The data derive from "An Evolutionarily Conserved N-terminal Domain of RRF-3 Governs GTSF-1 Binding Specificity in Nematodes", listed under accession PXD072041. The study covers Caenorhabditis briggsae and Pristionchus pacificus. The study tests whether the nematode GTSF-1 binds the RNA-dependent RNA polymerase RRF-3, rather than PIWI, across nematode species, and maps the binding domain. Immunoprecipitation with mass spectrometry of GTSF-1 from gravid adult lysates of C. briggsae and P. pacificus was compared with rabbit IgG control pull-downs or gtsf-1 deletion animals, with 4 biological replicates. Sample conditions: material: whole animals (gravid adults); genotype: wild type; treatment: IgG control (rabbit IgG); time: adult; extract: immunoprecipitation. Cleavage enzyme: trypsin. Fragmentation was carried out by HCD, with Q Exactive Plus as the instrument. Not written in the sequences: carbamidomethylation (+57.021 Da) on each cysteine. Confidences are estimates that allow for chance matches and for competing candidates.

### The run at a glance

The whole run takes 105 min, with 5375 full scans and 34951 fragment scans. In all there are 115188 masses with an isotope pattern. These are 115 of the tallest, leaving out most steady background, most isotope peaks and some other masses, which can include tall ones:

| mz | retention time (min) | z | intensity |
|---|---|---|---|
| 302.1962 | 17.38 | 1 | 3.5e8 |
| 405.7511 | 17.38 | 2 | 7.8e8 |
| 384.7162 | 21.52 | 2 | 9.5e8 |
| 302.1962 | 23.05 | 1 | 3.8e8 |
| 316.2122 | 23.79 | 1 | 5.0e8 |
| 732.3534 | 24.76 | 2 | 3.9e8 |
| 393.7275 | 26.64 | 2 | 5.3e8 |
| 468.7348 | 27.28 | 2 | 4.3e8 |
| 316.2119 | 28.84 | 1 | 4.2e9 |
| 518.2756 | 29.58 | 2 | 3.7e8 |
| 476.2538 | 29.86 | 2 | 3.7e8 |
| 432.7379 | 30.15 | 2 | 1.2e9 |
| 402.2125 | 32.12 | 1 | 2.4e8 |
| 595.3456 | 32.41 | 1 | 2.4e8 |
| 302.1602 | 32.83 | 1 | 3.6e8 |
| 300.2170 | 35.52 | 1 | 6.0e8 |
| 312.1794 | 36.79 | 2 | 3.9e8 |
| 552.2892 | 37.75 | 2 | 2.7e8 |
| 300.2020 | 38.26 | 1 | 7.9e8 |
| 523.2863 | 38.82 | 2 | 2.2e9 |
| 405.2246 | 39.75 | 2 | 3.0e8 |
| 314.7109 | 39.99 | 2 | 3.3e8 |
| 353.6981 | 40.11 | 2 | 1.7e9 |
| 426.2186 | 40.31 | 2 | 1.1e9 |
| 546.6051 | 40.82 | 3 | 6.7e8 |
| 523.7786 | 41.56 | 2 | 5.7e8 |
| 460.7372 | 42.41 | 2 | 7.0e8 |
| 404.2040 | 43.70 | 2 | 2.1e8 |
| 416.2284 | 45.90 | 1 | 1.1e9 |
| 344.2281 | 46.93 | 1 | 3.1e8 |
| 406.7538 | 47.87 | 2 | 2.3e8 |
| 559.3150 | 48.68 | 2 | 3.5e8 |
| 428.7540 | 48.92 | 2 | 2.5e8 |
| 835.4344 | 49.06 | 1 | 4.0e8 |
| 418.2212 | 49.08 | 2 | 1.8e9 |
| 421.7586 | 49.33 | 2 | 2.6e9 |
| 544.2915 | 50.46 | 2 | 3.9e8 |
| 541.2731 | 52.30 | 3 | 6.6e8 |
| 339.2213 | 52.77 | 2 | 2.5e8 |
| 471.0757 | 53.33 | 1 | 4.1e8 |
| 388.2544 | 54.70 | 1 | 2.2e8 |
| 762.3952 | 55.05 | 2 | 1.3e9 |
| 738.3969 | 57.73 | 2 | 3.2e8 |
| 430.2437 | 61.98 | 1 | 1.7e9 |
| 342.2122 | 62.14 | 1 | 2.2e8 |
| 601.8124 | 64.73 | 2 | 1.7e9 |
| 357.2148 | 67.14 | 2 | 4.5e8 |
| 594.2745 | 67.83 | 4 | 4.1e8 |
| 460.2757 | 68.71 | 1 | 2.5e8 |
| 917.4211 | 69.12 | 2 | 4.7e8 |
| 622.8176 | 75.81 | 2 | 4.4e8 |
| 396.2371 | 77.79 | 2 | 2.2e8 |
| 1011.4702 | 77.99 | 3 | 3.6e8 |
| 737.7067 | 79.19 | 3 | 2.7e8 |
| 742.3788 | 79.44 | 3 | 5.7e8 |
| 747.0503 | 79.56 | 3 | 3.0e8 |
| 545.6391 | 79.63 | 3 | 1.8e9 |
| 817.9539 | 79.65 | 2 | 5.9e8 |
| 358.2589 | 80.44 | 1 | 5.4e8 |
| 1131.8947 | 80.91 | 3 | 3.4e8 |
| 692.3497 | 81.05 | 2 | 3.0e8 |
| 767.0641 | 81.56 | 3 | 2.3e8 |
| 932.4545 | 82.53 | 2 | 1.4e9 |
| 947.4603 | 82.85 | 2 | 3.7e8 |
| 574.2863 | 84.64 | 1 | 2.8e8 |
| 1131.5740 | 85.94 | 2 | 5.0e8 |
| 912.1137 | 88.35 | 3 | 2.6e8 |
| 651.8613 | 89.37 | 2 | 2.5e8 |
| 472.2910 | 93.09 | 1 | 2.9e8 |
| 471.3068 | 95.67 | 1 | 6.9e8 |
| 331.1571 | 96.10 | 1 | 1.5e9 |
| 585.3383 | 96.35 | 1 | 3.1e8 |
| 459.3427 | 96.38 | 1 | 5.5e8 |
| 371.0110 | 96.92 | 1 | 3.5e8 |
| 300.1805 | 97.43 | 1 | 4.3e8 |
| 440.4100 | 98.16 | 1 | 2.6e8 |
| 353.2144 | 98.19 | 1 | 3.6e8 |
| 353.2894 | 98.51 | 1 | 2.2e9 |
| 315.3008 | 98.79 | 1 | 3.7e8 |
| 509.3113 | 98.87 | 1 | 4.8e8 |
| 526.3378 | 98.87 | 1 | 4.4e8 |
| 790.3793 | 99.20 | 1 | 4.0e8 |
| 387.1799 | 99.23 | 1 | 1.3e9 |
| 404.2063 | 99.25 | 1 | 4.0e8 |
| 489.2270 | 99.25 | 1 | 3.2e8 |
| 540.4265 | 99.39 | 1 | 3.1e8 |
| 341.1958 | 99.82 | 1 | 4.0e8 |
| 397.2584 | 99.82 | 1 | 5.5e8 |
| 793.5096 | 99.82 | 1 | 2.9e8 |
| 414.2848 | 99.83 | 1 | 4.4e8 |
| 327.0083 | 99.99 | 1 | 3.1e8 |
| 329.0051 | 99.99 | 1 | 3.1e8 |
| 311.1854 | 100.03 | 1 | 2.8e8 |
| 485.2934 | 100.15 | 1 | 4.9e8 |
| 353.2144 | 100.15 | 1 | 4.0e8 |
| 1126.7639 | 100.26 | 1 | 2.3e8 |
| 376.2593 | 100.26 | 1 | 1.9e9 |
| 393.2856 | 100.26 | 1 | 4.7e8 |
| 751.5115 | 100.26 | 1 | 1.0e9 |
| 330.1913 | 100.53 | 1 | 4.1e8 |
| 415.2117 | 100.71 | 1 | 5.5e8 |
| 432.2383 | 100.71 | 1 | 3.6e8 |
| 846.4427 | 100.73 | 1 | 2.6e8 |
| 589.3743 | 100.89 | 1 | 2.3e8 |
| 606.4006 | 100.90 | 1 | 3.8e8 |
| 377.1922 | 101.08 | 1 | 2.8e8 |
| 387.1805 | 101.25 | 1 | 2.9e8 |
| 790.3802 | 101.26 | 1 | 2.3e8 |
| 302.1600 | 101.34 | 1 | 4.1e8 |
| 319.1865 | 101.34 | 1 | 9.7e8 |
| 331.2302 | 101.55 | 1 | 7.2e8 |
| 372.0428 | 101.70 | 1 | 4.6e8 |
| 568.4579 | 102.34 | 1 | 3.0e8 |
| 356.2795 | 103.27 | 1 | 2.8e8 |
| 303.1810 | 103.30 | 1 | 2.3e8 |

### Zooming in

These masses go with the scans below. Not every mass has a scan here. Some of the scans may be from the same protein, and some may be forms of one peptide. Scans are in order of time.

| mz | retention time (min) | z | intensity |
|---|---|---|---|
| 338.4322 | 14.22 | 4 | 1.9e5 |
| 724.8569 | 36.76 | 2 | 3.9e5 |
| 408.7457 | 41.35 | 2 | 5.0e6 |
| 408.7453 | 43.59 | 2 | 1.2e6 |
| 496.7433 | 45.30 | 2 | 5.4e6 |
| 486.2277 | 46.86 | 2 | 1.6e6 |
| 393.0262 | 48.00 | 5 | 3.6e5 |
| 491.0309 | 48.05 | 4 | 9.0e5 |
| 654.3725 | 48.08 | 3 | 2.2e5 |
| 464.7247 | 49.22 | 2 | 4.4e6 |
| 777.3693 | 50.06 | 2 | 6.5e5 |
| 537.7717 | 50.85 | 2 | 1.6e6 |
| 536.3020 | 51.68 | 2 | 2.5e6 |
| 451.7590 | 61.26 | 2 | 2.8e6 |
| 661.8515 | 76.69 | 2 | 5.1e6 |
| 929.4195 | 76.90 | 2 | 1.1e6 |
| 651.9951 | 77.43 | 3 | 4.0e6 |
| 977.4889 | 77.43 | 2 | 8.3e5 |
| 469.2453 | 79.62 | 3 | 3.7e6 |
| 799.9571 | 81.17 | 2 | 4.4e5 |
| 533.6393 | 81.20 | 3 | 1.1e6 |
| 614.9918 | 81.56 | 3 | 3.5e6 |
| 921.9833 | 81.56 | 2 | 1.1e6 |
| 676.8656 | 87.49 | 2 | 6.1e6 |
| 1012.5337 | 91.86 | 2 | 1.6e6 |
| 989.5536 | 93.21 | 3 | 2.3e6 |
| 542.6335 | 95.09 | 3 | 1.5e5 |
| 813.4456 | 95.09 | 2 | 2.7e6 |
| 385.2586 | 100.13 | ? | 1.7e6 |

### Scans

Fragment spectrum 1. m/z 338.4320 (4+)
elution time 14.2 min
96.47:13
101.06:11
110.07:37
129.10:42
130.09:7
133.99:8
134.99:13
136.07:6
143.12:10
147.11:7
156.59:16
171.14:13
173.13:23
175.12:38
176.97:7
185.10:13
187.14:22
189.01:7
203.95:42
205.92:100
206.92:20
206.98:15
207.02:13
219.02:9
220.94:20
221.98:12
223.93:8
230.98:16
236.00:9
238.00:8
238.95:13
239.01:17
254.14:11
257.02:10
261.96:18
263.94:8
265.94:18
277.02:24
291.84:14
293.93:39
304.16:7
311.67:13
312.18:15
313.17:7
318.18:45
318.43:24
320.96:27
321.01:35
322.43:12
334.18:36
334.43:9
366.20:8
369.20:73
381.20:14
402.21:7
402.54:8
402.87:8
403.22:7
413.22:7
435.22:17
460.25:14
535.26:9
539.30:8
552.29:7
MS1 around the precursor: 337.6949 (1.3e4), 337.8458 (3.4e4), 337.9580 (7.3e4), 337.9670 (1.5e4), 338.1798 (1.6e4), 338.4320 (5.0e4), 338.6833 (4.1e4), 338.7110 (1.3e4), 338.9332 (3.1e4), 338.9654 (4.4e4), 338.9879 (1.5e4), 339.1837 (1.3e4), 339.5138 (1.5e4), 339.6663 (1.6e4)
Call: KQGTHIM(+15.99)GIGHR
Conf.: 99%
Protein: ATP-citrate synthase (WBGene00276589, A0A2A6B4Z6, Pristionchus pacificus)
Matched peaks: {"110.07": "Imm-H", "156.59": "y2^2+", "175.12": "y1", "185.10": "y3^2+", "312.18": "y2", "322.43": "precursor-64^4+", "334.18": "precursor-17^4+", "334.43": "precursor-17^4+ isotope", "369.20": "y3", "435.22": "b8^2+", "535.26": "b5-17", "539.30": "y5", "552.29": "b5"}

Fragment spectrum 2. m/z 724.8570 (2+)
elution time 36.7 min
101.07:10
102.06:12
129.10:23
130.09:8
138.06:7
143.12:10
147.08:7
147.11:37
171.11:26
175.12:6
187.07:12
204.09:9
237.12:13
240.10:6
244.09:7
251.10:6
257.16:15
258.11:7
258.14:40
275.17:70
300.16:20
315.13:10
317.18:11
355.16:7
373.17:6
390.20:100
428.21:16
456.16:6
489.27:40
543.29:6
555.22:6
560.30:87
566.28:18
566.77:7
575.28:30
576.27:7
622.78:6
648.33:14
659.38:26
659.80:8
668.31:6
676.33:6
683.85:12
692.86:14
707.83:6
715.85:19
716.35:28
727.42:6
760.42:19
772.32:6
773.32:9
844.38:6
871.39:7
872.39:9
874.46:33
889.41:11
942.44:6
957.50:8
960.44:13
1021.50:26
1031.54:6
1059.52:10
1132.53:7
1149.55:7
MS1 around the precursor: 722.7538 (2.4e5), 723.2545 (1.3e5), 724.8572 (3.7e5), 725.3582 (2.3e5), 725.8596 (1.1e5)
Call: LGEQM(+15.99)NTVAVDQK
Conf.: 99%
Protein: Proteasome subunit beta (WBGene00100827, A0A2A6D3N4, Pristionchus pacificus)
Matched peaks: {"101.07": "Imm-Q", "102.06": "Imm-E", "129.10": "y1-18", "130.09": "y1-17", "143.12": "a2", "147.11": "y1", "171.11": "b2", "187.07": "internal GE", "240.10": "internal EQ-18", "244.09": "internal DQ", "257.16": "y2-18", "258.11": "internal EQ", "258.14": "y2-17", "275.17": "y2", "300.16": "b3", "315.13": "internal GEQ", "373.17": "y3-17", "390.20": "y3", "428.21": "b4", "489.27": "y4", "543.29": "y10-64^2+", "560.30": "y5", "566.28": "y10-18^2+", "566.77": "y10-17^2+", "575.28": "y10^2+", "659.38": "y6", "659.80": "y12-17^2+", "668.31": "y12^2+", "692.86": "precursor-64^2+", "715.85": "precursor-18^2+", "716.35": "precursor-18^2+ isotope", "760.42": "y7", "773.32": "b7-17", "874.46": "y8", "889.41": "b8", "942.44": "b9-18", "957.50": "y9-64", "960.44": "b9", "1021.50": "y9", "1059.52": "b10", "1132.53": "y10-17", "1149.55": "y10"}

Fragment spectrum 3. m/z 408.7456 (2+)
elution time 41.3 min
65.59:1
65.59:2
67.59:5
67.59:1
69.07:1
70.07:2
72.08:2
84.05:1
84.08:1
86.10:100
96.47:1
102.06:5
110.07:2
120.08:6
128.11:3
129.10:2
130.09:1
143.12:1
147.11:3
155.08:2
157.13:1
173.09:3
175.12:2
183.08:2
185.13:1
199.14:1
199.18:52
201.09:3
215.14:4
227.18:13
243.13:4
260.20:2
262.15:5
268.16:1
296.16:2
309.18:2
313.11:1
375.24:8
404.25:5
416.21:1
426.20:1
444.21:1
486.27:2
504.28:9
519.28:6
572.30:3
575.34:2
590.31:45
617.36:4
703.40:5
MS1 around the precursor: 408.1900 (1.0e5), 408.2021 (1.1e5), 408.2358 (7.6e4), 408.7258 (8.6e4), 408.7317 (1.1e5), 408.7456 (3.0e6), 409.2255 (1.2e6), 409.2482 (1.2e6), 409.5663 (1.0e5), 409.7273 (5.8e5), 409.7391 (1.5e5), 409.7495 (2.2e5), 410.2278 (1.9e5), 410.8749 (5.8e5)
Call: LIAN(+0.98)GSLK
Conf.: 98%
Protein: 40S ribosomal protein S24 (rps-24, A6YND8, Pristionchus pacificus)
Matched peaks: {"84.08": "Imm-K-17", "86.10": "Imm-L/I", "129.10": "y1-18", "130.09": "y1-17", "147.11": "y1", "157.13": "internal IA-28", "185.13": "internal IA", "199.18": "a2", "227.18": "b2", "260.20": "y2", "404.25": "y4", "519.28": "y5", "572.30": "y6-18", "590.31": "y6", "703.40": "y7"}

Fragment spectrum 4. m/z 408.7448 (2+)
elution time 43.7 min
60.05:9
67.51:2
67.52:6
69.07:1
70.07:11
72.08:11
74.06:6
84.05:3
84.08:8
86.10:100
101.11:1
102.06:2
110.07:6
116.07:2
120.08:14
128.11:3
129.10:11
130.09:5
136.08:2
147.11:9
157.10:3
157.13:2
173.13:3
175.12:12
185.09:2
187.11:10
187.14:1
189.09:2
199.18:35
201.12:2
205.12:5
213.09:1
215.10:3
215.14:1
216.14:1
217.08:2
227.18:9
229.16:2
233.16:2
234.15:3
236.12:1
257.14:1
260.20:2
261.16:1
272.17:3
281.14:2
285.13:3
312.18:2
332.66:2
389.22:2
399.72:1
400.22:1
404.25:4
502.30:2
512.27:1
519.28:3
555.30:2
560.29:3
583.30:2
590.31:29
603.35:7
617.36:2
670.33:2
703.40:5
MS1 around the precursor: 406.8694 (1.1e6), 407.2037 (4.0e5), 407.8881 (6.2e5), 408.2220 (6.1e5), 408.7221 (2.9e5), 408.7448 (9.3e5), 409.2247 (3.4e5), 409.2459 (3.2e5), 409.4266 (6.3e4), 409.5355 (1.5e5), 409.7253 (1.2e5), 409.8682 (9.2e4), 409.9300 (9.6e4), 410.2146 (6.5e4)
Call: LLATPSSK
Conf.: 60%
Next best: LIAN(+0.98)GSLK (prob. 15%)
Matched peaks for the leading candidate: {"60.05": "Imm-S", "70.07": "Imm-P", "74.06": "Imm-T", "84.08": "Imm-K-17", "86.10": "Imm-L/I", "101.11": "Imm-K", "129.10": "y1-18", "130.09": "y1-17", "147.11": "y1", "157.10": "internal PS-28", "185.09": "internal PS", "199.18": "a2", "216.14": "y2-18", "227.18": "b2", "234.15": "y2", "400.22": "y4-18", "519.28": "y5", "590.31": "y6", "703.40": "y7"}

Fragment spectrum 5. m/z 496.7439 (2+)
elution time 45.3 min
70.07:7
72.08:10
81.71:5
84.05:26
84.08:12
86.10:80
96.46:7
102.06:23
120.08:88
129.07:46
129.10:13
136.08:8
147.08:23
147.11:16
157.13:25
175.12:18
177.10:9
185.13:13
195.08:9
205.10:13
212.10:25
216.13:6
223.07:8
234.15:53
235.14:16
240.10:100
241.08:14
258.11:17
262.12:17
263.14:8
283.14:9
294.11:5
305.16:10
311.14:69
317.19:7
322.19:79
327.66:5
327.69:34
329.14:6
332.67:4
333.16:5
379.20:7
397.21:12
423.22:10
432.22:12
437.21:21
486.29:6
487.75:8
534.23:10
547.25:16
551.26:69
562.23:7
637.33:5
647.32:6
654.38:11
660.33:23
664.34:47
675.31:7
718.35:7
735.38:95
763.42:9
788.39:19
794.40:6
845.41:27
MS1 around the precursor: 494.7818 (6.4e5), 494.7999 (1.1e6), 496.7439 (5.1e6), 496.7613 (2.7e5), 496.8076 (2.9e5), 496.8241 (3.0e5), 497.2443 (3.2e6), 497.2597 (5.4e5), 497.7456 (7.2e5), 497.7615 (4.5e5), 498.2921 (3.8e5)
Call: FGGALDDAAR
Conf.: 99%
Protein: ATP-citrate synthase (WBGene00276589, A0A2A6B4Z6, Pristionchus pacificus)
Matched peaks: {"86.10": "Imm-L/I", "120.08": "Imm-F", "175.12": "y1", "177.10": "a2", "205.10": "b2", "262.12": "b3", "305.16": "a4", "317.19": "y3", "333.16": "b4", "432.22": "y4", "547.25": "y5", "660.33": "y6", "788.39": "y8", "845.41": "y9"}
Further peaks fit a co-eluting peptide: EQALNDFR, 2+, precursor 496.74. Ions: b2 258.11, y2 322.19, b3 329.14, y3 437.21, y4 551.26, y5 664.34, y6 735.38

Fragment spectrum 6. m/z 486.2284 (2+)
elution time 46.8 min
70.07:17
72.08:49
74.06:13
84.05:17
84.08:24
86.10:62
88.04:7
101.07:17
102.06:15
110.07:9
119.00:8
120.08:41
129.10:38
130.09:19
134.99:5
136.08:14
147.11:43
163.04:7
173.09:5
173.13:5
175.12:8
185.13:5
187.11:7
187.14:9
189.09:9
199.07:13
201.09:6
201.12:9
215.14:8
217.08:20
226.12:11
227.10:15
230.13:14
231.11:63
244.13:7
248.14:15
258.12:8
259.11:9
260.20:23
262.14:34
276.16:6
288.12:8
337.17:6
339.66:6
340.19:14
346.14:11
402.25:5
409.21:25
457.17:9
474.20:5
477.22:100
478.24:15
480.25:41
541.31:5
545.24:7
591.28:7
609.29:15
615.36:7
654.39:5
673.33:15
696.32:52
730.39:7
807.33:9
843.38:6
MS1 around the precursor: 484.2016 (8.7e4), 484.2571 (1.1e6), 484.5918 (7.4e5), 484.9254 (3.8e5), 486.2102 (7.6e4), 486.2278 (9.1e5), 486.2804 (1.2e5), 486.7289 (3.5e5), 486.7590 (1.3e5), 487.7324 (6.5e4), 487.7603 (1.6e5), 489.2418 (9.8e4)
Call: QFSEAFDK
Conf.: 99%
Protein: ATP-citrate synthase (WBGene00276589, A0A2A6B4Z6, Pristionchus pacificus)
Matched peaks: {"84.05": "Imm-E-18", "84.08": "Imm-K-17", "88.04": "Imm-D", "101.07": "a1", "102.06": "Imm-E", "120.08": "Imm-F", "129.10": "y1-18", "130.09": "y1-17", "147.11": "y1", "173.09": "internal EA-28", "189.09": "internal SE-28", "199.07": "internal SE-18", "201.09": "internal EA", "217.08": "internal SE", "244.13": "y2-18", "248.14": "a2", "258.12": "b2-18", "259.11": "b2-17", "262.14": "y2", "288.12": "internal SEA", "339.66": "y6-18^2+", "346.14": "b3-17", "409.21": "y3", "474.20": "b4-18", "477.22": "precursor-18^2+", "480.25": "y4", "545.24": "b5-18", "591.28": "y5-18", "609.29": "y5", "696.32": "y6", "807.33": "b7-18", "843.38": "y7"}

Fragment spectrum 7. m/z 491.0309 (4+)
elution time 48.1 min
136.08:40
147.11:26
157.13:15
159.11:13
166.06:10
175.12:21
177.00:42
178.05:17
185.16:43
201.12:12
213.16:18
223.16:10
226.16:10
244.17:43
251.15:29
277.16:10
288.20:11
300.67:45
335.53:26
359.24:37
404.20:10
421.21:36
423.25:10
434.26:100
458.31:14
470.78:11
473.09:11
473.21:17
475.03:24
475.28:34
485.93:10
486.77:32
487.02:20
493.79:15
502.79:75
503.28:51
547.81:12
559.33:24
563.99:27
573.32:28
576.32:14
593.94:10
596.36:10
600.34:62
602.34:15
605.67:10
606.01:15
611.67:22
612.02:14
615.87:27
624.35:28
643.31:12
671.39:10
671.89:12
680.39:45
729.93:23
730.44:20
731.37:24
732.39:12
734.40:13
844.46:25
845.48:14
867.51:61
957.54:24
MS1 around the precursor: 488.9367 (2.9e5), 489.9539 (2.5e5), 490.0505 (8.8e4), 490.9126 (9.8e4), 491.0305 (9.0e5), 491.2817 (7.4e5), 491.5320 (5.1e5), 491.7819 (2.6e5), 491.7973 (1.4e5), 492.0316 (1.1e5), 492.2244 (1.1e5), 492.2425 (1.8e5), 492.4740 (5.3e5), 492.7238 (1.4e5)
Call: KQM(+15.99)VVEIIHPSRPSVPK
Conf.: 99%
Protein: 40S ribosomal protein S24 (rps-24, A6YND8, Pristionchus pacificus)
Matched peaks: {"147.11": "y1", "223.16": "internal IH-28", "226.16": "y2-18", "244.17": "y2", "251.15": "internal IH", "335.53": "y9^3+", "404.20": "b3", "434.26": "y8^2+", "475.03": "precursor-64^4+", "475.28": "precursor-64^4+ isotope", "486.77": "precursor-17^4+", "487.02": "precursor-17^4+ isotope", "493.79": "y9-18^2+", "502.79": "y9^2+", "547.81": "b9^2+", "559.33": "y10^2+", "573.32": "b15^3+", "602.34": "b5", "605.67": "b16^3+", "606.01": "b16^3+ isotope", "611.67": "y16^3+", "615.87": "y11^2+", "624.35": "internal PSRPSV", "671.39": "y12-18^2+", "671.89": "y12-18^2+ isotope", "680.39": "y12^2+", "729.93": "y13^2+", "731.37": "b6", "844.46": "b7", "867.51": "y8", "957.54": "b8"}

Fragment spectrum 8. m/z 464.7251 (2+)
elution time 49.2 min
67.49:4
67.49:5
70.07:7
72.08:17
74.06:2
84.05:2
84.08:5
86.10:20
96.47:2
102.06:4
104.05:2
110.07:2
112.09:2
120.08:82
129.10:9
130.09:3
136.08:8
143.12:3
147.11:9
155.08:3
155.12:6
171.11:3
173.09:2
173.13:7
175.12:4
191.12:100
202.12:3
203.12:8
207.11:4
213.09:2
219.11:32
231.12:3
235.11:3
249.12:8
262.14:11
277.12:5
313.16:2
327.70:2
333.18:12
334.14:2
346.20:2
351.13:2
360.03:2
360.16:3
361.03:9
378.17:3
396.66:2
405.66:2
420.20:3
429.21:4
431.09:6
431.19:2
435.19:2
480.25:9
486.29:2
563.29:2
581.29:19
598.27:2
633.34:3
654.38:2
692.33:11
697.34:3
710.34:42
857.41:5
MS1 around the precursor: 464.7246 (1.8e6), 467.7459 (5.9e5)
Call: AFETFADK
Conf.: 99%
Protein: ATP-citrate synthase (WBGene00276589, A0A2A6B4Z6, Pristionchus pacificus)
Matched peaks: {"74.06": "Imm-T", "84.05": "Imm-E-18", "84.08": "Imm-K-17", "102.06": "Imm-E", "120.08": "Imm-F", "129.10": "y1-18", "130.09": "y1-17", "147.11": "y1", "191.12": "a2", "219.11": "b2", "249.12": "internal TF", "262.14": "y2", "277.12": "internal FE", "333.18": "y3", "334.14": "internal FAD", "360.16": "internal FET-18", "378.17": "internal FET", "420.20": "y7-18^2+", "429.21": "y7^2+", "431.19": "b4-18", "435.19": "internal TFAD", "480.25": "y4", "581.29": "y5", "692.33": "y6-18", "710.34": "y6", "857.41": "y7"}

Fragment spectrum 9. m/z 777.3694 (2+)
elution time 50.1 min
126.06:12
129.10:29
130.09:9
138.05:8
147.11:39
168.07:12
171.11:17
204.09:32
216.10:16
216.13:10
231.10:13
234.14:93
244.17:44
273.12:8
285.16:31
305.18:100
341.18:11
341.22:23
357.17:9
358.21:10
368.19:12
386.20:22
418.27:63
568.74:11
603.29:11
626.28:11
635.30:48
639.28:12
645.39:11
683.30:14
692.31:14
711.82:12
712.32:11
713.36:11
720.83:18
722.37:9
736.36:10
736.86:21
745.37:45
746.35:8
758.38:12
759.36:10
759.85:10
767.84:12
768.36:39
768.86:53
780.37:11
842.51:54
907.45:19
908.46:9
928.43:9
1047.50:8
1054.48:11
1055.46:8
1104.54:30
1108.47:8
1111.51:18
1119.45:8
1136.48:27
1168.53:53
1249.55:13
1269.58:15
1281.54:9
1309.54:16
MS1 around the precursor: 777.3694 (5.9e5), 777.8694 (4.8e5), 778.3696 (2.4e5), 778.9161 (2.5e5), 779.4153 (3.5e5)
Call: IGNTGGM(+15.99)M(+15.99)DNILASK
Conf.: 99%
Protein: ATP-citrate synthase (WBGene00276589, A0A2A6B4Z6, Pristionchus pacificus)
Matched peaks: {"129.10": "y1-18", "130.09": "y1-17", "147.11": "y1", "171.11": "b2", "216.10": "internal NT", "216.13": "y2-18", "234.14": "y2", "273.12": "internal GNT", "285.16": "b3", "305.18": "y3", "341.22": "internal NIL", "358.21": "a4", "368.19": "b4-18", "386.20": "b4", "418.27": "y4", "603.29": "y12-64^2+", "626.28": "y12-18^2+", "635.30": "y12^2+", "645.39": "y6", "683.30": "y13-18^2+", "692.31": "y13^2+", "711.82": "y14-18^2+", "712.32": "y14-17^2+", "720.83": "y14^2+", "745.37": "precursor-64^2+", "768.36": "precursor-18^2+", "768.86": "precursor-17^2+", "907.45": "y8", "1054.48": "y9", "1104.54": "y11-64", "1111.51": "y10", "1119.45": "b11-17", "1136.48": "b11", "1168.53": "y11", "1249.55": "b12", "1269.58": "y12"}

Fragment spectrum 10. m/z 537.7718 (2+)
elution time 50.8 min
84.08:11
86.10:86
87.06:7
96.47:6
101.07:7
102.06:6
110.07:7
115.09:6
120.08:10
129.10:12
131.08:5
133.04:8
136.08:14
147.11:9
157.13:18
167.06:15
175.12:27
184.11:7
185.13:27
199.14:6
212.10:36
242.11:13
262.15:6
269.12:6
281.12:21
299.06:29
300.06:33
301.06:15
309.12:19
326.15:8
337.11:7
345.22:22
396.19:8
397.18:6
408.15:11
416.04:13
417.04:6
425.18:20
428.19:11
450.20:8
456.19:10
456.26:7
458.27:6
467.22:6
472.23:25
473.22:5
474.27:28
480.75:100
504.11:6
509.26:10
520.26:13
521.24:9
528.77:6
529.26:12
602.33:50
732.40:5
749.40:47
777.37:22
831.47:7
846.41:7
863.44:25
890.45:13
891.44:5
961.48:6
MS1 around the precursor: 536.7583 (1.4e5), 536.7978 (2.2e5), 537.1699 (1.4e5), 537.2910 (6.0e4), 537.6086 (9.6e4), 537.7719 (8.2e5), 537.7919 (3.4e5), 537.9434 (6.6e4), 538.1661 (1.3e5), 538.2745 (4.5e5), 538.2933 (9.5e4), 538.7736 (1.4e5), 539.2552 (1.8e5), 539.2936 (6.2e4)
Call: GGPNFQEGLR
Conf.: 99%
Protein: ATP-citrate synthase (WBGene00276589, A0A2A6B4Z6, Pristionchus pacificus)
Matched peaks: {"86.10": "Imm-L/I", "87.06": "a2", "101.07": "Imm-Q", "102.06": "Imm-E", "120.08": "Imm-F", "175.12": "y1", "184.11": "a3", "212.10": "b3", "269.12": "internal GPN", "309.12": "b4-17", "326.15": "b4", "345.22": "y3", "456.19": "b5-17", "456.26": "y4-18", "472.23": "y8-17^2+", "473.22": "b5", "474.27": "y4", "480.75": "y8^2+", "509.26": "y9^2+", "528.77": "precursor-18^2+", "529.26": "precursor-17^2+", "602.33": "y5", "749.40": "y6", "846.41": "y7-17", "863.44": "y7"}

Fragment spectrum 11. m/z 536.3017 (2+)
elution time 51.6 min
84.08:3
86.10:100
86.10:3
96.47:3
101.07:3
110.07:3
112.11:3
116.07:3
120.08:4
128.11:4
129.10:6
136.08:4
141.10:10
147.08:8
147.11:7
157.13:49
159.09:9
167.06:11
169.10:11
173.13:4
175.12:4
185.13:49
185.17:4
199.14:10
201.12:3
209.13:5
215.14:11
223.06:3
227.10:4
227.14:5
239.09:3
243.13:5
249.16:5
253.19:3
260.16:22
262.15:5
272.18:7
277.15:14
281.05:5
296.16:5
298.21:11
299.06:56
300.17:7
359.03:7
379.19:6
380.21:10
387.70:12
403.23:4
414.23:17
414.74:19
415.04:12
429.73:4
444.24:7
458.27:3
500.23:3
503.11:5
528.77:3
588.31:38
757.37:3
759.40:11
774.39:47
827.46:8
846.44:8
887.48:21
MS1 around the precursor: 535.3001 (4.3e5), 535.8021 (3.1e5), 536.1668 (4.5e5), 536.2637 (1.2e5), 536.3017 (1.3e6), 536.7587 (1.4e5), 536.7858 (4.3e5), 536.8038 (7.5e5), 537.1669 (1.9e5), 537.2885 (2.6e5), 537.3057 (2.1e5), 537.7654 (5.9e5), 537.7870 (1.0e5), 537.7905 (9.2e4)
Call: AIIWGQQQK
Conf.: 98%
Protein: ATP-citrate synthase (WBGene00276589, A0A2A6B4Z6, Pristionchus pacificus)
Matched peaks: {"84.08": "Imm-K-17", "86.10": "Imm-L/I", "101.07": "Imm-Q", "129.10": "y1-18", "147.11": "y1", "157.13": "a2", "159.09": "Imm-W", "185.13": "b2", "272.18": "internal IW-28", "298.21": "b3", "300.17": "internal IW", "379.19": "y6-17^2+", "387.70": "y6^2+", "403.23": "y3", "444.24": "y7^2+", "500.23": "internal WGQQ", "588.31": "y5", "757.37": "y6-17", "774.39": "y6", "887.48": "y7"}

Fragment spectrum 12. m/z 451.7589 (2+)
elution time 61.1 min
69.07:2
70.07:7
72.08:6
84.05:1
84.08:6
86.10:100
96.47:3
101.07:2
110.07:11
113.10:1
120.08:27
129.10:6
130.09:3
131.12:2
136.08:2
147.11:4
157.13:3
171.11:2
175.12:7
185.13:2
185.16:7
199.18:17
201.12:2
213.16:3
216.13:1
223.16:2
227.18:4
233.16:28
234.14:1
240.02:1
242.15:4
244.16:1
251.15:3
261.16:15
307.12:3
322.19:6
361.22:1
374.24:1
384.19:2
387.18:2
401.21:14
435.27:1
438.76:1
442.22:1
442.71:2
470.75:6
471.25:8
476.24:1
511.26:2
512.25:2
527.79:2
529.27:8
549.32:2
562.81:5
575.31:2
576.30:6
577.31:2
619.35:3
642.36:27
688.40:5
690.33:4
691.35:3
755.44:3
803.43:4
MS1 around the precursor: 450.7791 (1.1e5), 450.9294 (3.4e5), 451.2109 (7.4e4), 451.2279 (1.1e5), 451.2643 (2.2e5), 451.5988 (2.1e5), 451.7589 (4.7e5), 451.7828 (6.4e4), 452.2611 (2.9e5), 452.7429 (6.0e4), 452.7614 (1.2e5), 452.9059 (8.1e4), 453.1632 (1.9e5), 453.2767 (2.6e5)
Call: FLLQPER
Conf.: 75%
Protein: ATP-citrate synthase (WBGene00276589, A0A2A6B4Z6, Pristionchus pacificus), if the peptide is right
Matched peaks: {"70.07": "Imm-P", "84.05": "Imm-E-18", "86.10": "Imm-L/I", "101.07": "Imm-Q", "120.08": "Imm-F", "175.12": "y1", "199.18": "internal LL-28", "227.18": "internal LL", "233.16": "a2", "242.15": "internal LQ", "261.16": "b2", "374.24": "b3", "384.19": "y3-17", "401.21": "y3", "511.26": "y4-18", "512.25": "y4-17", "529.27": "y4", "642.36": "y5", "755.44": "y6"}

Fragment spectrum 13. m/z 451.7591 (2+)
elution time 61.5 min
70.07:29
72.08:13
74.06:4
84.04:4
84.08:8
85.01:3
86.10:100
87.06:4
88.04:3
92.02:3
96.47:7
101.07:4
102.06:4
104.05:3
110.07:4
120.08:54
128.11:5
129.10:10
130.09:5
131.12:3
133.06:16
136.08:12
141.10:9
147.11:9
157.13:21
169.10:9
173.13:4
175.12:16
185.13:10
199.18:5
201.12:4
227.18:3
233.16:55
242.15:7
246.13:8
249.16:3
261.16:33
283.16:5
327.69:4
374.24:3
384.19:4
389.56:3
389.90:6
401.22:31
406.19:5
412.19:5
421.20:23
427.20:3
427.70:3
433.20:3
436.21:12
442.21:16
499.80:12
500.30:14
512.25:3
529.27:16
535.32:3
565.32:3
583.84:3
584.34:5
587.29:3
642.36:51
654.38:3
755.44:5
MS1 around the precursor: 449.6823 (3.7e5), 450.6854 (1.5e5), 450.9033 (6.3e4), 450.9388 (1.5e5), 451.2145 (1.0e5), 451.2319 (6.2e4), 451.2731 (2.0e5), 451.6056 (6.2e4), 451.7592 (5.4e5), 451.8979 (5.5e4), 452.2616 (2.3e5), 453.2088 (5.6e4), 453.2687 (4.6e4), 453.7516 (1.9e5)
Call: FLLQPER
Conf.: 70%
Protein: ATP-citrate synthase (WBGene00276589, A0A2A6B4Z6, Pristionchus pacificus), if the peptide is right
Matched peaks: {"70.07": "Imm-P", "84.04": "Imm-E-18", "86.10": "Imm-L/I", "101.07": "Imm-Q", "102.06": "Imm-E", "120.08": "Imm-F", "175.12": "y1", "199.18": "internal LL-28", "227.18": "internal LL", "233.16": "a2", "242.15": "internal LQ", "261.16": "b2", "374.24": "b3", "384.19": "y3-17", "401.22": "y3", "512.25": "y4-17", "529.27": "y4", "642.36": "y5", "755.44": "y6"}

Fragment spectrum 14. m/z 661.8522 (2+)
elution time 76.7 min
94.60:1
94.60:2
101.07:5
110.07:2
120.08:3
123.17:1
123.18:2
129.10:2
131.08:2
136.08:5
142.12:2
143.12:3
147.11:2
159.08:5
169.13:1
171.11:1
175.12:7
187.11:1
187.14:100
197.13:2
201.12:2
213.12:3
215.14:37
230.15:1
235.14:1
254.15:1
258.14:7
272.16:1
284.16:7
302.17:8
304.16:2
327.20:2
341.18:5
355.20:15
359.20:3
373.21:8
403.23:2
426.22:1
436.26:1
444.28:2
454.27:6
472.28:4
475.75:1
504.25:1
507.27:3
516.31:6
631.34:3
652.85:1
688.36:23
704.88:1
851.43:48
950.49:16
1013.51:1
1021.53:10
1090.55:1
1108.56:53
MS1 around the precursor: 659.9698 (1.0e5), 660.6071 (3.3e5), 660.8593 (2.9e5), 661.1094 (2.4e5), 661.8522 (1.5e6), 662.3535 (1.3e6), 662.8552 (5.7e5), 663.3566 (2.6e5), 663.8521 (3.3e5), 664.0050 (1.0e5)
Call: TISAVYGDLVER
Conf.: 99%
Protein: ATP-citrate synthase (WBGene00276589, A0A2A6B4Z6, Pristionchus pacificus)
Matched peaks: {"131.08": "internal SA-28", "136.08": "Imm-Y", "143.12": "internal AV-28", "159.08": "internal SA", "171.11": "internal AV", "175.12": "y1", "187.14": "a2", "197.13": "b2-18", "201.12": "internal IS", "215.14": "b2", "254.15": "internal ISA-18", "258.14": "internal SAV", "272.16": "internal ISA", "284.16": "b3-18", "302.17": "b3", "304.16": "y2", "355.20": "b4-18", "373.21": "b4", "403.23": "y3", "426.22": "y7^2+", "444.28": "a5", "454.27": "b5-18", "472.28": "b5", "475.75": "y8^2+", "516.31": "y4", "631.34": "y5", "652.85": "precursor-18^2+", "688.36": "y6", "851.43": "y7", "950.49": "y8", "1021.53": "y9", "1090.55": "y10-18", "1108.56": "y10"}

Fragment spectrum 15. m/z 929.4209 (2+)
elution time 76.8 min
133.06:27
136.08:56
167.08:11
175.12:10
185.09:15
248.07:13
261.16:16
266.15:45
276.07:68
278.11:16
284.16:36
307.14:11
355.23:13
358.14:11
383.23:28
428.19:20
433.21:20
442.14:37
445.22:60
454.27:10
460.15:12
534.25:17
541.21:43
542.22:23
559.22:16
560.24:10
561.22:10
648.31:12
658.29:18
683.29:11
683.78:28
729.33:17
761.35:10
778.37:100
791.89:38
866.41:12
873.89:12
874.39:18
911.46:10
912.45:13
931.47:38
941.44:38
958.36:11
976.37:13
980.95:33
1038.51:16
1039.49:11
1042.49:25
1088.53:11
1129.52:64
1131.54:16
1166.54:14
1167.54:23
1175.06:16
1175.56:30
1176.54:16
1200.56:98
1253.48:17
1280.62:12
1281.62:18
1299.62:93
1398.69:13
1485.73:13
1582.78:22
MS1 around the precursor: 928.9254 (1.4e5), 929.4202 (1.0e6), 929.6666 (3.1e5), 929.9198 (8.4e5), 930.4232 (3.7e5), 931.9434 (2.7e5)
Call: DCPSVVASTYPFTGDNK
Conf.: 99%
Protein: ATP-citrate synthase (WBGene00276589, A0A2A6B4Z6, Pristionchus pacificus)
Matched peaks: {"136.08": "Imm-Y", "167.08": "internal PS-18", "185.09": "internal PS", "248.07": "a2", "261.16": "y2", "266.15": "internal PSV-18", "276.07": "b2", "284.16": "internal PSV", "383.23": "internal PSVV", "433.21": "y4", "442.14": "b4-18", "454.27": "internal PSVVA", "460.15": "b4", "534.25": "y5", "541.21": "b5-18", "559.22": "b5", "658.29": "b6", "729.33": "b7", "761.35": "y7-17", "778.37": "y7", "791.89": "y15^2+", "941.44": "y8", "1042.49": "y9", "1129.52": "y10", "1200.56": "y11", "1281.62": "y12-18", "1299.62": "y12", "1398.69": "y13", "1485.73": "y14", "1582.78": "y15"}

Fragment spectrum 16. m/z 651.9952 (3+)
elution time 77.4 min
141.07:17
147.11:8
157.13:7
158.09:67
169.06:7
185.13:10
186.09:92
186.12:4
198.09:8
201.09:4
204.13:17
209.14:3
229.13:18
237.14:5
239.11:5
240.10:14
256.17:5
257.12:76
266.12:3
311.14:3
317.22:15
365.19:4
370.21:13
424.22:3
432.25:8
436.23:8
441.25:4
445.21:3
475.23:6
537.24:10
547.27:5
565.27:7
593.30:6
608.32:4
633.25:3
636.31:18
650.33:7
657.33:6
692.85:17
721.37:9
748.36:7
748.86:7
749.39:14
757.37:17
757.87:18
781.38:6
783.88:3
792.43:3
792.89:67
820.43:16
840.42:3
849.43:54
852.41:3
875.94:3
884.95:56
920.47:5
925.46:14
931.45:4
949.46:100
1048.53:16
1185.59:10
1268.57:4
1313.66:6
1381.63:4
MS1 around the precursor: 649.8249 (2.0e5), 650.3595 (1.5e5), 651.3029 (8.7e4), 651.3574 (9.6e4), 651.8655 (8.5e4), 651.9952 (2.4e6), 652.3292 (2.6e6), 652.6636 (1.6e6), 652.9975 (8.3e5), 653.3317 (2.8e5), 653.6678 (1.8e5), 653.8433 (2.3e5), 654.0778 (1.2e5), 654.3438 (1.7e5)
Call: NAALAEAGAHVPASFDDLGK
Conf.: 99%
Protein: ATP-citrate synthase (WBGene00276589, A0A2A6B4Z6, Pristionchus pacificus)
Matched peaks: {"147.11": "y1", "157.13": "internal AL-28", "158.09": "a2", "169.06": "b2-17", "185.13": "internal AL", "186.09": "b2", "186.12": "y2-18", "201.09": "internal AE", "204.13": "y2", "209.14": "internal HV-28", "229.13": "a3", "237.14": "internal HV", "239.11": "b3-18", "240.10": "b3-17", "256.17": "internal AAL", "257.12": "b3", "266.12": "internal GAH", "317.22": "y3", "365.19": "internal GAHV", "370.21": "b4", "424.22": "b5-17", "432.25": "y4", "441.25": "b5", "445.21": "b10-17^2+", "475.23": "y9^2+", "547.27": "y5", "593.30": "y11^2+", "633.25": "internal PASFDD", "657.33": "y13^2+", "692.85": "y14^2+", "748.36": "y15-18^2+", "748.86": "y15-17^2+", "757.37": "y15^2+", "757.87": "y15^2+ isotope", "781.38": "y7", "783.88": "y16-18^2+", "792.89": "y16^2+", "840.42": "y17-18^2+", "849.43": "y17^2+", "852.41": "y8", "875.94": "y18-18^2+", "884.95": "y18^2+", "920.47": "y19^2+", "931.45": "y9-18", "949.46": "y9", "1048.53": "y10", "1185.59": "y11", "1313.66": "y13"}

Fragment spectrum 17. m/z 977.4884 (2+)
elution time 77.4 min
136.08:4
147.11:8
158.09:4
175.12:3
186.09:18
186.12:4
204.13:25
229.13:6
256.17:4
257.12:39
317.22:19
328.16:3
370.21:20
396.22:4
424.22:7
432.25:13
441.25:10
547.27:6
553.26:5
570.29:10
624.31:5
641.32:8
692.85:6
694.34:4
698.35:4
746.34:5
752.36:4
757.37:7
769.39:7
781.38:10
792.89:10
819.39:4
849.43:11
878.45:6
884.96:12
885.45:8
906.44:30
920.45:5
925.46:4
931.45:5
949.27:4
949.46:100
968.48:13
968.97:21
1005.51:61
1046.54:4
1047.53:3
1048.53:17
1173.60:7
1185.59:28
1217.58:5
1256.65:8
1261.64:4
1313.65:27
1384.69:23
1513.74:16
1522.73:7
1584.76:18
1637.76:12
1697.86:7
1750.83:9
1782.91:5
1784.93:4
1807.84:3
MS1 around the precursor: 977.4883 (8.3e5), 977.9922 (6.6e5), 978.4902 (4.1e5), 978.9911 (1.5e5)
Same neutral mass as scan 16, in a different charge state and at about the same time. The peaks in common include that scan's y10, y11, y13, y14^2+, y15^2+, y16^2+, y17^2+ and y18^2+.
Call: NAALAEAGAHVPASFDDLGK
Conf.: 99%
Protein: ATP-citrate synthase (WBGene00276589, A0A2A6B4Z6, Pristionchus pacificus)
Matched peaks: {"147.11": "y1", "158.09": "a2", "186.09": "b2", "186.12": "y2-18", "204.13": "y2", "229.13": "a3", "256.17": "internal AAL", "257.12": "b3", "317.22": "y3", "370.21": "b4", "424.22": "b5-17", "432.25": "y4", "441.25": "b5", "547.27": "y5", "553.26": "b6-17", "570.29": "b6", "624.31": "b7-17", "641.32": "b7", "692.85": "y14^2+", "694.34": "y6", "698.35": "b8", "752.36": "b9-17", "757.37": "y15^2+", "769.39": "b9", "781.38": "y7", "792.89": "y16^2+", "819.39": "b17^2+", "849.43": "y17^2+", "878.45": "a10", "884.96": "y18^2+", "906.44": "b10", "931.45": "y9-18", "949.46": "y9", "968.48": "precursor-18^2+", "968.97": "precursor-17^2+", "1005.51": "b11", "1048.53": "y10", "1173.60": "b13", "1185.59": "y11", "1313.65": "y13", "1384.69": "y14", "1513.74": "y15", "1522.73": "b16", "1584.76": "y16", "1637.76": "b17", "1697.86": "y17", "1750.83": "b18"}

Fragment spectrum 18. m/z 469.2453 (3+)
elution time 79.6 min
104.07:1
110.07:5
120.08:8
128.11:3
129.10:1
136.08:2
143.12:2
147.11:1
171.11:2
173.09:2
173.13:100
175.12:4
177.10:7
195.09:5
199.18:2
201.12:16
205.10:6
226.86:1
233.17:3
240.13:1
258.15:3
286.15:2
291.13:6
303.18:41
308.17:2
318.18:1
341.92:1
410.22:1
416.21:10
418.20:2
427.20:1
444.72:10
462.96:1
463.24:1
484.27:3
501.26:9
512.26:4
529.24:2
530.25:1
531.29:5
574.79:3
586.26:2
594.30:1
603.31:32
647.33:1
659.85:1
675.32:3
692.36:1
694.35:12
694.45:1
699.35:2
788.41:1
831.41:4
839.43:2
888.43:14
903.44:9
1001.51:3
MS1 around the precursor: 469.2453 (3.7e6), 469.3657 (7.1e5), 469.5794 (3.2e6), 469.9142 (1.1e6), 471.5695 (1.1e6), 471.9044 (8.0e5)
Call: SLGFIGHYLDQR
Conf.: 99%
Protein: ATP-citrate synthase (WBGene00276589, A0A2A6B4Z6, Pristionchus pacificus)
Matched peaks: {"110.07": "Imm-H", "120.08": "Imm-F", "136.08": "Imm-Y", "143.12": "internal LG-28", "171.11": "internal LG", "173.13": "a2", "175.12": "y1", "177.10": "internal GF-28", "195.09": "internal GH", "201.12": "b2", "205.10": "internal GF", "240.13": "b3-18", "258.15": "b3", "286.15": "y2-17", "303.18": "y2", "308.17": "internal IGH", "318.18": "internal LGF", "416.21": "y6^2+", "418.20": "y3", "444.72": "y7^2+", "463.24": "precursor-18^3+", "501.26": "y8^2+", "529.24": "internal HYLD", "531.29": "y4", "574.79": "y9^2+", "594.30": "y10-18^2+", "603.31": "y10^2+", "659.85": "y11^2+", "694.35": "y5", "831.41": "y6", "888.43": "y7", "1001.51": "y8"}

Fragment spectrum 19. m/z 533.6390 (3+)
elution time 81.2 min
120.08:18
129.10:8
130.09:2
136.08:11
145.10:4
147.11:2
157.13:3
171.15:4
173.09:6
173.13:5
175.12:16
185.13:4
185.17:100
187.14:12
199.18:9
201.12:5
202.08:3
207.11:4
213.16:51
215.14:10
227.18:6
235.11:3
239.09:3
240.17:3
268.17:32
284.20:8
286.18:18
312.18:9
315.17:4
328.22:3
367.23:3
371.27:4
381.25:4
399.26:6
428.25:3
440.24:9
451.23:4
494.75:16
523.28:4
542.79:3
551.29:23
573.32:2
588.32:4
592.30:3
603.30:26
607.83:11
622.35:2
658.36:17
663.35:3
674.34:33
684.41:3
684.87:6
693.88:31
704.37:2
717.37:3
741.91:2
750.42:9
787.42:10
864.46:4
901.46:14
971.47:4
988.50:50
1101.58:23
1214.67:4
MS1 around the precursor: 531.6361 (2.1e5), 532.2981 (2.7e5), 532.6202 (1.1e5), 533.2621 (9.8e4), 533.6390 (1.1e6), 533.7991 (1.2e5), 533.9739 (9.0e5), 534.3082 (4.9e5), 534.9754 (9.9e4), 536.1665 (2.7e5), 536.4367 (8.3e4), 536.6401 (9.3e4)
Call: VLATIISNLAYQHR
Conf.: 99%
Protein: Proteasome subunit beta (WBGene00100827, A0A2A6D3N4, Pristionchus pacificus)
Matched peaks: {"136.08": "Imm-Y", "145.10": "internal AT-28", "157.13": "internal LA-28", "173.09": "internal AT", "173.13": "internal IS-28", "175.12": "y1", "185.13": "internal LA", "185.17": "a2", "187.14": "internal TI-28", "199.18": "internal II-28", "201.12": "internal IS", "202.08": "internal SN", "207.11": "internal AY-28", "213.16": "b2", "215.14": "internal TI", "227.18": "internal II", "235.11": "internal AY", "268.17": "internal LAT-18", "284.20": "b3", "286.18": "internal LAT", "312.18": "y2", "315.17": "internal ISN", "328.22": "internal TII", "367.23": "b4-18", "399.26": "internal LATI", "428.25": "internal IISN", "440.24": "y3", "451.23": "y7^2+", "494.75": "y8^2+", "551.29": "y9^2+", "603.30": "y4", "607.83": "y10^2+", "658.36": "y11^2+", "674.34": "y5", "684.87": "y12-18^2+", "693.88": "y12^2+", "741.91": "y13-17^2+", "750.42": "y13^2+", "787.42": "y6", "901.46": "y7", "971.47": "y8-17", "988.50": "y8", "1101.58": "y9", "1214.67": "y10"}

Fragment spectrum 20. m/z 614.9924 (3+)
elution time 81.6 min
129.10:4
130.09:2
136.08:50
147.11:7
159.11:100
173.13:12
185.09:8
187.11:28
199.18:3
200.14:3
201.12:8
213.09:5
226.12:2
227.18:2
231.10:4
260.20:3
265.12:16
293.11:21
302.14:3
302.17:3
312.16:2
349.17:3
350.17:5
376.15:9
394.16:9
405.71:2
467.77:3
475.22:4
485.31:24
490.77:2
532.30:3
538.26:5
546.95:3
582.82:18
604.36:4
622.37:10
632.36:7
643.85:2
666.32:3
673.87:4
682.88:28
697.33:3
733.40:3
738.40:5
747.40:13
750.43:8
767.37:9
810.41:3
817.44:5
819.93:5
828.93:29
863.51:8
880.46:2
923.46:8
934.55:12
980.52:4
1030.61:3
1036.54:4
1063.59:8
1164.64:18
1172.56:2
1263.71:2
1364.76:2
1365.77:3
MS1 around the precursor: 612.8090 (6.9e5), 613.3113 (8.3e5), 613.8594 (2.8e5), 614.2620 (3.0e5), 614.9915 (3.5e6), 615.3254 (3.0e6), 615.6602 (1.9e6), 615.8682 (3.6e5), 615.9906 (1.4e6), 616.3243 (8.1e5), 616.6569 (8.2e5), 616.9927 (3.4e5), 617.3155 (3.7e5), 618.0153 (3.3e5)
Call: SVYETVTEALQHPQIK
Conf.: 99%
Protein: ATP-citrate synthase (WBGene00276589, A0A2A6B4Z6, Pristionchus pacificus)
Matched peaks: {"129.10": "y1-18", "130.09": "y1-17", "136.08": "Imm-Y", "147.11": "y1", "159.11": "a2", "173.13": "internal TV-28", "187.11": "b2", "201.12": "internal TV", "213.09": "internal ET-18", "226.12": "internal PQ", "231.10": "internal ET", "260.20": "y2", "265.12": "internal YE-28", "293.11": "internal YE", "302.17": "internal TVT", "350.17": "b3", "376.15": "internal YET-18", "394.16": "internal YET", "467.77": "y8^2+", "485.31": "y4", "532.30": "y9^2+", "582.82": "y10^2+", "622.37": "y5", "632.36": "y11^2+", "673.87": "y12-18^2+", "682.88": "y12^2+", "733.40": "y6-17", "738.40": "y13-18^2+", "747.40": "y13^2+", "750.43": "y6", "819.93": "y14-18^2+", "828.93": "y14^2+", "863.51": "y7", "934.55": "y8", "1063.59": "y9", "1164.64": "y10", "1263.71": "y11", "1364.76": "y12", "1365.77": "y12 isotope"}

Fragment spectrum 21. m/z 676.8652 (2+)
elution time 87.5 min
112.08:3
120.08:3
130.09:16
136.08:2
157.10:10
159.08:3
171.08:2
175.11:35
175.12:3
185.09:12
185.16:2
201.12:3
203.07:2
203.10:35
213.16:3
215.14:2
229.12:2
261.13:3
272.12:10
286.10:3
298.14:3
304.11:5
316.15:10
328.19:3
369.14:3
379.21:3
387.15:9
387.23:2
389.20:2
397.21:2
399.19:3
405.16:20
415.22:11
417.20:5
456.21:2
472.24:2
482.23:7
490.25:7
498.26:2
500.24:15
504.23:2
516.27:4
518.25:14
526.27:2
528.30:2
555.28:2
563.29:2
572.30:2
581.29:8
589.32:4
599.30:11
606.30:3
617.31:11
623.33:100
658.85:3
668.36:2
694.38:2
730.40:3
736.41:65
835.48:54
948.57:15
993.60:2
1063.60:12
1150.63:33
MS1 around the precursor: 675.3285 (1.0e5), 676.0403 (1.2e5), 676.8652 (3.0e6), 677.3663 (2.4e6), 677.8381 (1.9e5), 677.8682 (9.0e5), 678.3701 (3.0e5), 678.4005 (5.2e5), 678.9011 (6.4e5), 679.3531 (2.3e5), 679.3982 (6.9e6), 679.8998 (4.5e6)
Call: TTSDLVIPFGFR
Conf.: 99%
Protein: 40S ribosomal protein S24 (rps-24, A6YND8, Pristionchus pacificus)
Matched peaks: {"120.08": "Imm-F", "175.11": "a2", "175.12": "y1", "185.09": "b2-18", "185.16": "internal LV-28", "201.12": "internal DL-28", "203.07": "internal SD", "203.10": "b2", "213.16": "internal LV", "229.12": "internal DL", "272.12": "b3-18", "286.10": "internal TSD-18", "298.14": "internal SDL-18", "304.11": "internal TSD", "316.15": "internal SDL", "328.19": "internal DLV", "379.21": "y3", "387.15": "b4-18", "405.16": "b4", "415.22": "internal SDLV", "417.20": "internal TSDL", "490.25": "a5", "500.24": "b5-18", "518.25": "b5", "526.27": "y4", "589.32": "a6", "599.30": "b6-18", "606.30": "y5-17", "617.31": "b6", "623.33": "y5", "668.36": "precursor-17^2+", "730.40": "b7", "736.41": "y6", "835.48": "y7", "948.57": "y8", "1063.60": "y9", "1150.63": "y10"}

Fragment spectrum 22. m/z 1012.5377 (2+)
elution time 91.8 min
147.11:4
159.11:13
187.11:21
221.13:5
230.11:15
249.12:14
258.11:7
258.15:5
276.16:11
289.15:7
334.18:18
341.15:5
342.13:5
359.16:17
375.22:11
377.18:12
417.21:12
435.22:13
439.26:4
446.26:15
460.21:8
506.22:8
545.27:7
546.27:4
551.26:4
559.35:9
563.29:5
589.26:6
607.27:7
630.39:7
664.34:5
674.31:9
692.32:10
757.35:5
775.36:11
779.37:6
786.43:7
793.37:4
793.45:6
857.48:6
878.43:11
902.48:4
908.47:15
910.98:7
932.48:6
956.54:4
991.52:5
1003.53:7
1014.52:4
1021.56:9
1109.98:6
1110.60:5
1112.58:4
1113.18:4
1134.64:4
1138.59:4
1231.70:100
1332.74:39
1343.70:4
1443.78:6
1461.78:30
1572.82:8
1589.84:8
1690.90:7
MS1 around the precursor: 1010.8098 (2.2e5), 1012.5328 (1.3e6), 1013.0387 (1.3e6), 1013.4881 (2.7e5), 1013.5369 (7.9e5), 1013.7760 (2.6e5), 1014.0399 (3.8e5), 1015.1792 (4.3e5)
Call: SVFTQETPLLDYALAVEK
Conf.: 99%
Protein: ATP-citrate synthase (WBGene00276589, A0A2A6B4Z6, Pristionchus pacificus)
Matched peaks: {"147.11": "y1", "159.11": "a2", "187.11": "b2", "221.13": "internal FT-28", "230.11": "internal TQ", "249.12": "internal FT", "258.11": "internal QE", "258.15": "y2-18", "276.16": "y2", "334.18": "b3", "341.15": "internal TQE-18", "359.16": "internal TQE", "375.22": "y3", "377.18": "internal FTQ", "417.21": "b4-18", "435.22": "b4", "439.26": "internal PLLD", "446.26": "y4", "460.21": "internal TQET", "506.22": "internal FTQE", "545.27": "b5-18", "559.35": "y5", "563.29": "b5", "630.39": "y6", "674.31": "b6-18", "692.32": "b6", "775.36": "b7-18", "786.43": "y14-18^2+", "793.37": "b7", "793.45": "y7", "908.47": "y8", "910.98": "y16-17^2+", "1021.56": "y9", "1134.64": "y10", "1231.70": "y11", "1332.74": "y12", "1443.78": "y13-18", "1461.78": "y13", "1572.82": "y14-17", "1589.84": "y14", "1690.90": "y15"}

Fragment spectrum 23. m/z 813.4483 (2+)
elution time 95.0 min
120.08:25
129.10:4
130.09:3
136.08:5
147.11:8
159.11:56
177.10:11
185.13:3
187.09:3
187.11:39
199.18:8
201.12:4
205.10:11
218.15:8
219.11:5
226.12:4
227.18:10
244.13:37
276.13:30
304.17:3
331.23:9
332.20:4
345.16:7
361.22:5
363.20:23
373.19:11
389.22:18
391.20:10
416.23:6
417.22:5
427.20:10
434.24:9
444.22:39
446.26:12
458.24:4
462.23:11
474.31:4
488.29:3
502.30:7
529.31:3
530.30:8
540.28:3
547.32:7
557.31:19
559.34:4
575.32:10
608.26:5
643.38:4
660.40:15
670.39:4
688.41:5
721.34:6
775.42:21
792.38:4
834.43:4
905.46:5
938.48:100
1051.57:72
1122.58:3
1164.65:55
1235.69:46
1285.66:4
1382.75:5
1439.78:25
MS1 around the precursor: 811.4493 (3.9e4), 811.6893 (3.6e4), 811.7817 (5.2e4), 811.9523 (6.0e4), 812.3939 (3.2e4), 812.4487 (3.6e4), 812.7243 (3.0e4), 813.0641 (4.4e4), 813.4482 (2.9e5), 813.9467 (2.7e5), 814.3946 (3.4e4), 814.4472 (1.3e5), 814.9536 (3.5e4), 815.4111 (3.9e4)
Call: SVGFALIYDTLDLAK
Conf.: 99%
Protein: 40S ribosomal protein S24 (rps-24, A6YND8, Pristionchus pacificus)
Matched peaks: {"120.08": "Imm-F", "129.10": "y1-18", "130.09": "y1-17", "136.08": "Imm-Y", "147.11": "y1", "159.11": "a2", "177.10": "internal GF-28", "185.13": "internal AL", "187.11": "b2", "199.18": "internal LI-28", "201.12": "y2-17", "205.10": "internal GF", "218.15": "y2", "219.11": "internal FA", "226.12": "b3-18", "227.18": "internal LI", "244.13": "b3", "276.13": "internal GFA", "304.17": "internal VGF", "331.23": "y3", "332.20": "internal FAL", "363.20": "a4", "373.19": "b4-18", "389.22": "internal GFAL", "391.20": "b4", "434.24": "a5", "444.22": "b5-18", "446.26": "y4", "462.23": "b5", "547.32": "a6", "557.31": "b6-18", "559.34": "y5", "575.32": "b6", "660.40": "y6", "670.39": "b7-18", "688.41": "b7", "775.42": "y7", "938.48": "y8", "1051.57": "y9", "1164.65": "y10", "1235.69": "y11", "1382.75": "y12", "1439.78": "y13"}

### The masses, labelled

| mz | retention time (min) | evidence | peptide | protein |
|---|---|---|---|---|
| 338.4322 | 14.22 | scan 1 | KQGTHIM(+15.99)GIGHR | ATP-citrate synthase (A0A2A6B4Z6) |
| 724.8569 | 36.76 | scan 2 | LGEQM(+15.99)NTVAVDQK | Proteasome subunit beta (A0A2A6D3N4) |
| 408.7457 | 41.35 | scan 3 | LIAN(+0.98)GSLK | rps-24 |
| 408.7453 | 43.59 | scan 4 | LLATPSSK (uncertain) | - |
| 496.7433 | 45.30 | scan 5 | FGGALDDAAR | ATP-citrate synthase (A0A2A6B4Z6) |
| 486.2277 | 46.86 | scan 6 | QFSEAFDK | ATP-citrate synthase (A0A2A6B4Z6) |
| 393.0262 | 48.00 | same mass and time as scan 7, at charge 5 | KQM(+15.99)VVEIIHPSRPSVPK | rps-24 |
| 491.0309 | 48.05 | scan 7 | KQM(+15.99)VVEIIHPSRPSVPK | rps-24 |
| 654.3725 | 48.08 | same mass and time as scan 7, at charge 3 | KQM(+15.99)VVEIIHPSRPSVPK | rps-24 |
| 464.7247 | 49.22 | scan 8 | AFETFADK | ATP-citrate synthase (A0A2A6B4Z6) |
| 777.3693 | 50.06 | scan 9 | IGNTGGM(+15.99)M(+15.99)DNILASK | ATP-citrate synthase (A0A2A6B4Z6) |
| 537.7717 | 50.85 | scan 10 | GGPNFQEGLR | ATP-citrate synthase (A0A2A6B4Z6) |
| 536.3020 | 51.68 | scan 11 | AIIWGQQQK | ATP-citrate synthase (A0A2A6B4Z6) |
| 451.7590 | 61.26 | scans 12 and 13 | FLLQPER (uncertain) | ATP-citrate synthase (A0A2A6B4Z6), if the peptide is right |
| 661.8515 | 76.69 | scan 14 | TISAVYGDLVER | ATP-citrate synthase (A0A2A6B4Z6) |
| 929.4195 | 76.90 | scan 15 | DCPSVVASTYPFTGDNK | ATP-citrate synthase (A0A2A6B4Z6) |
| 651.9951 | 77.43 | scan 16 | NAALAEAGAHVPASFDDLGK | ATP-citrate synthase (A0A2A6B4Z6) |
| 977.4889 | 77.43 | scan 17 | NAALAEAGAHVPASFDDLGK | ATP-citrate synthase (A0A2A6B4Z6) |
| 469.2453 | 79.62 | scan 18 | SLGFIGHYLDQR | ATP-citrate synthase (A0A2A6B4Z6) |
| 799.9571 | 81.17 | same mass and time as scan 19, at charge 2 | VLATIISNLAYQHR | Proteasome subunit beta (A0A2A6D3N4) |
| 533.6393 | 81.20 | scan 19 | VLATIISNLAYQHR | Proteasome subunit beta (A0A2A6D3N4) |
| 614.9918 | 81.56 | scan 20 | SVYETVTEALQHPQIK | ATP-citrate synthase (A0A2A6B4Z6) |
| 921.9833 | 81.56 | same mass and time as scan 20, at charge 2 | SVYETVTEALQHPQIK | ATP-citrate synthase (A0A2A6B4Z6) |
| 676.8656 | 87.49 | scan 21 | TTSDLVIPFGFR | rps-24 |
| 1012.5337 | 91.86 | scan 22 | SVFTQETPLLDYALAVEK | ATP-citrate synthase (A0A2A6B4Z6) |
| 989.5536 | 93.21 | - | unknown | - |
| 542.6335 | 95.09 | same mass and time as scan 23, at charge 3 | SVGFALIYDTLDLAK | rps-24 |
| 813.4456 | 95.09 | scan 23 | SVGFALIYDTLDLAK | rps-24 |
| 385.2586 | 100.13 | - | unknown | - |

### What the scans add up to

- Scans 1, 5, 6, 8, 9, 10, 11, 14, 15, 16, 17, 18, 20 and 22: 13 peptides of ATP-citrate synthase (WBGene00276589, A0A2A6B4Z6, Pristionchus pacificus). These scans cover residues 368-375, 388-397, 541-549, 564-580, 619-634, 678-692, 818-849, 977-994, 1007-1018, 1040-1057 and 1111-1122 of its 1152 residues. Scans 12 and 13 may belong here too.
- Scans 2 and 19: 2 peptides of Proteasome subunit beta (WBGene00100827, A0A2A6D3N4, Pristionchus pacificus). These scans cover residues 28-40 and 86-99 of its 205 residues.
- Scans 3, 7, 21 and 23: 4 peptides of 40S ribosomal protein S24 (rps-24, A6YND8, Pristionchus pacificus). These scans cover residues 21-37, 50-61, 69-83 and 91-98 of its 131 residues.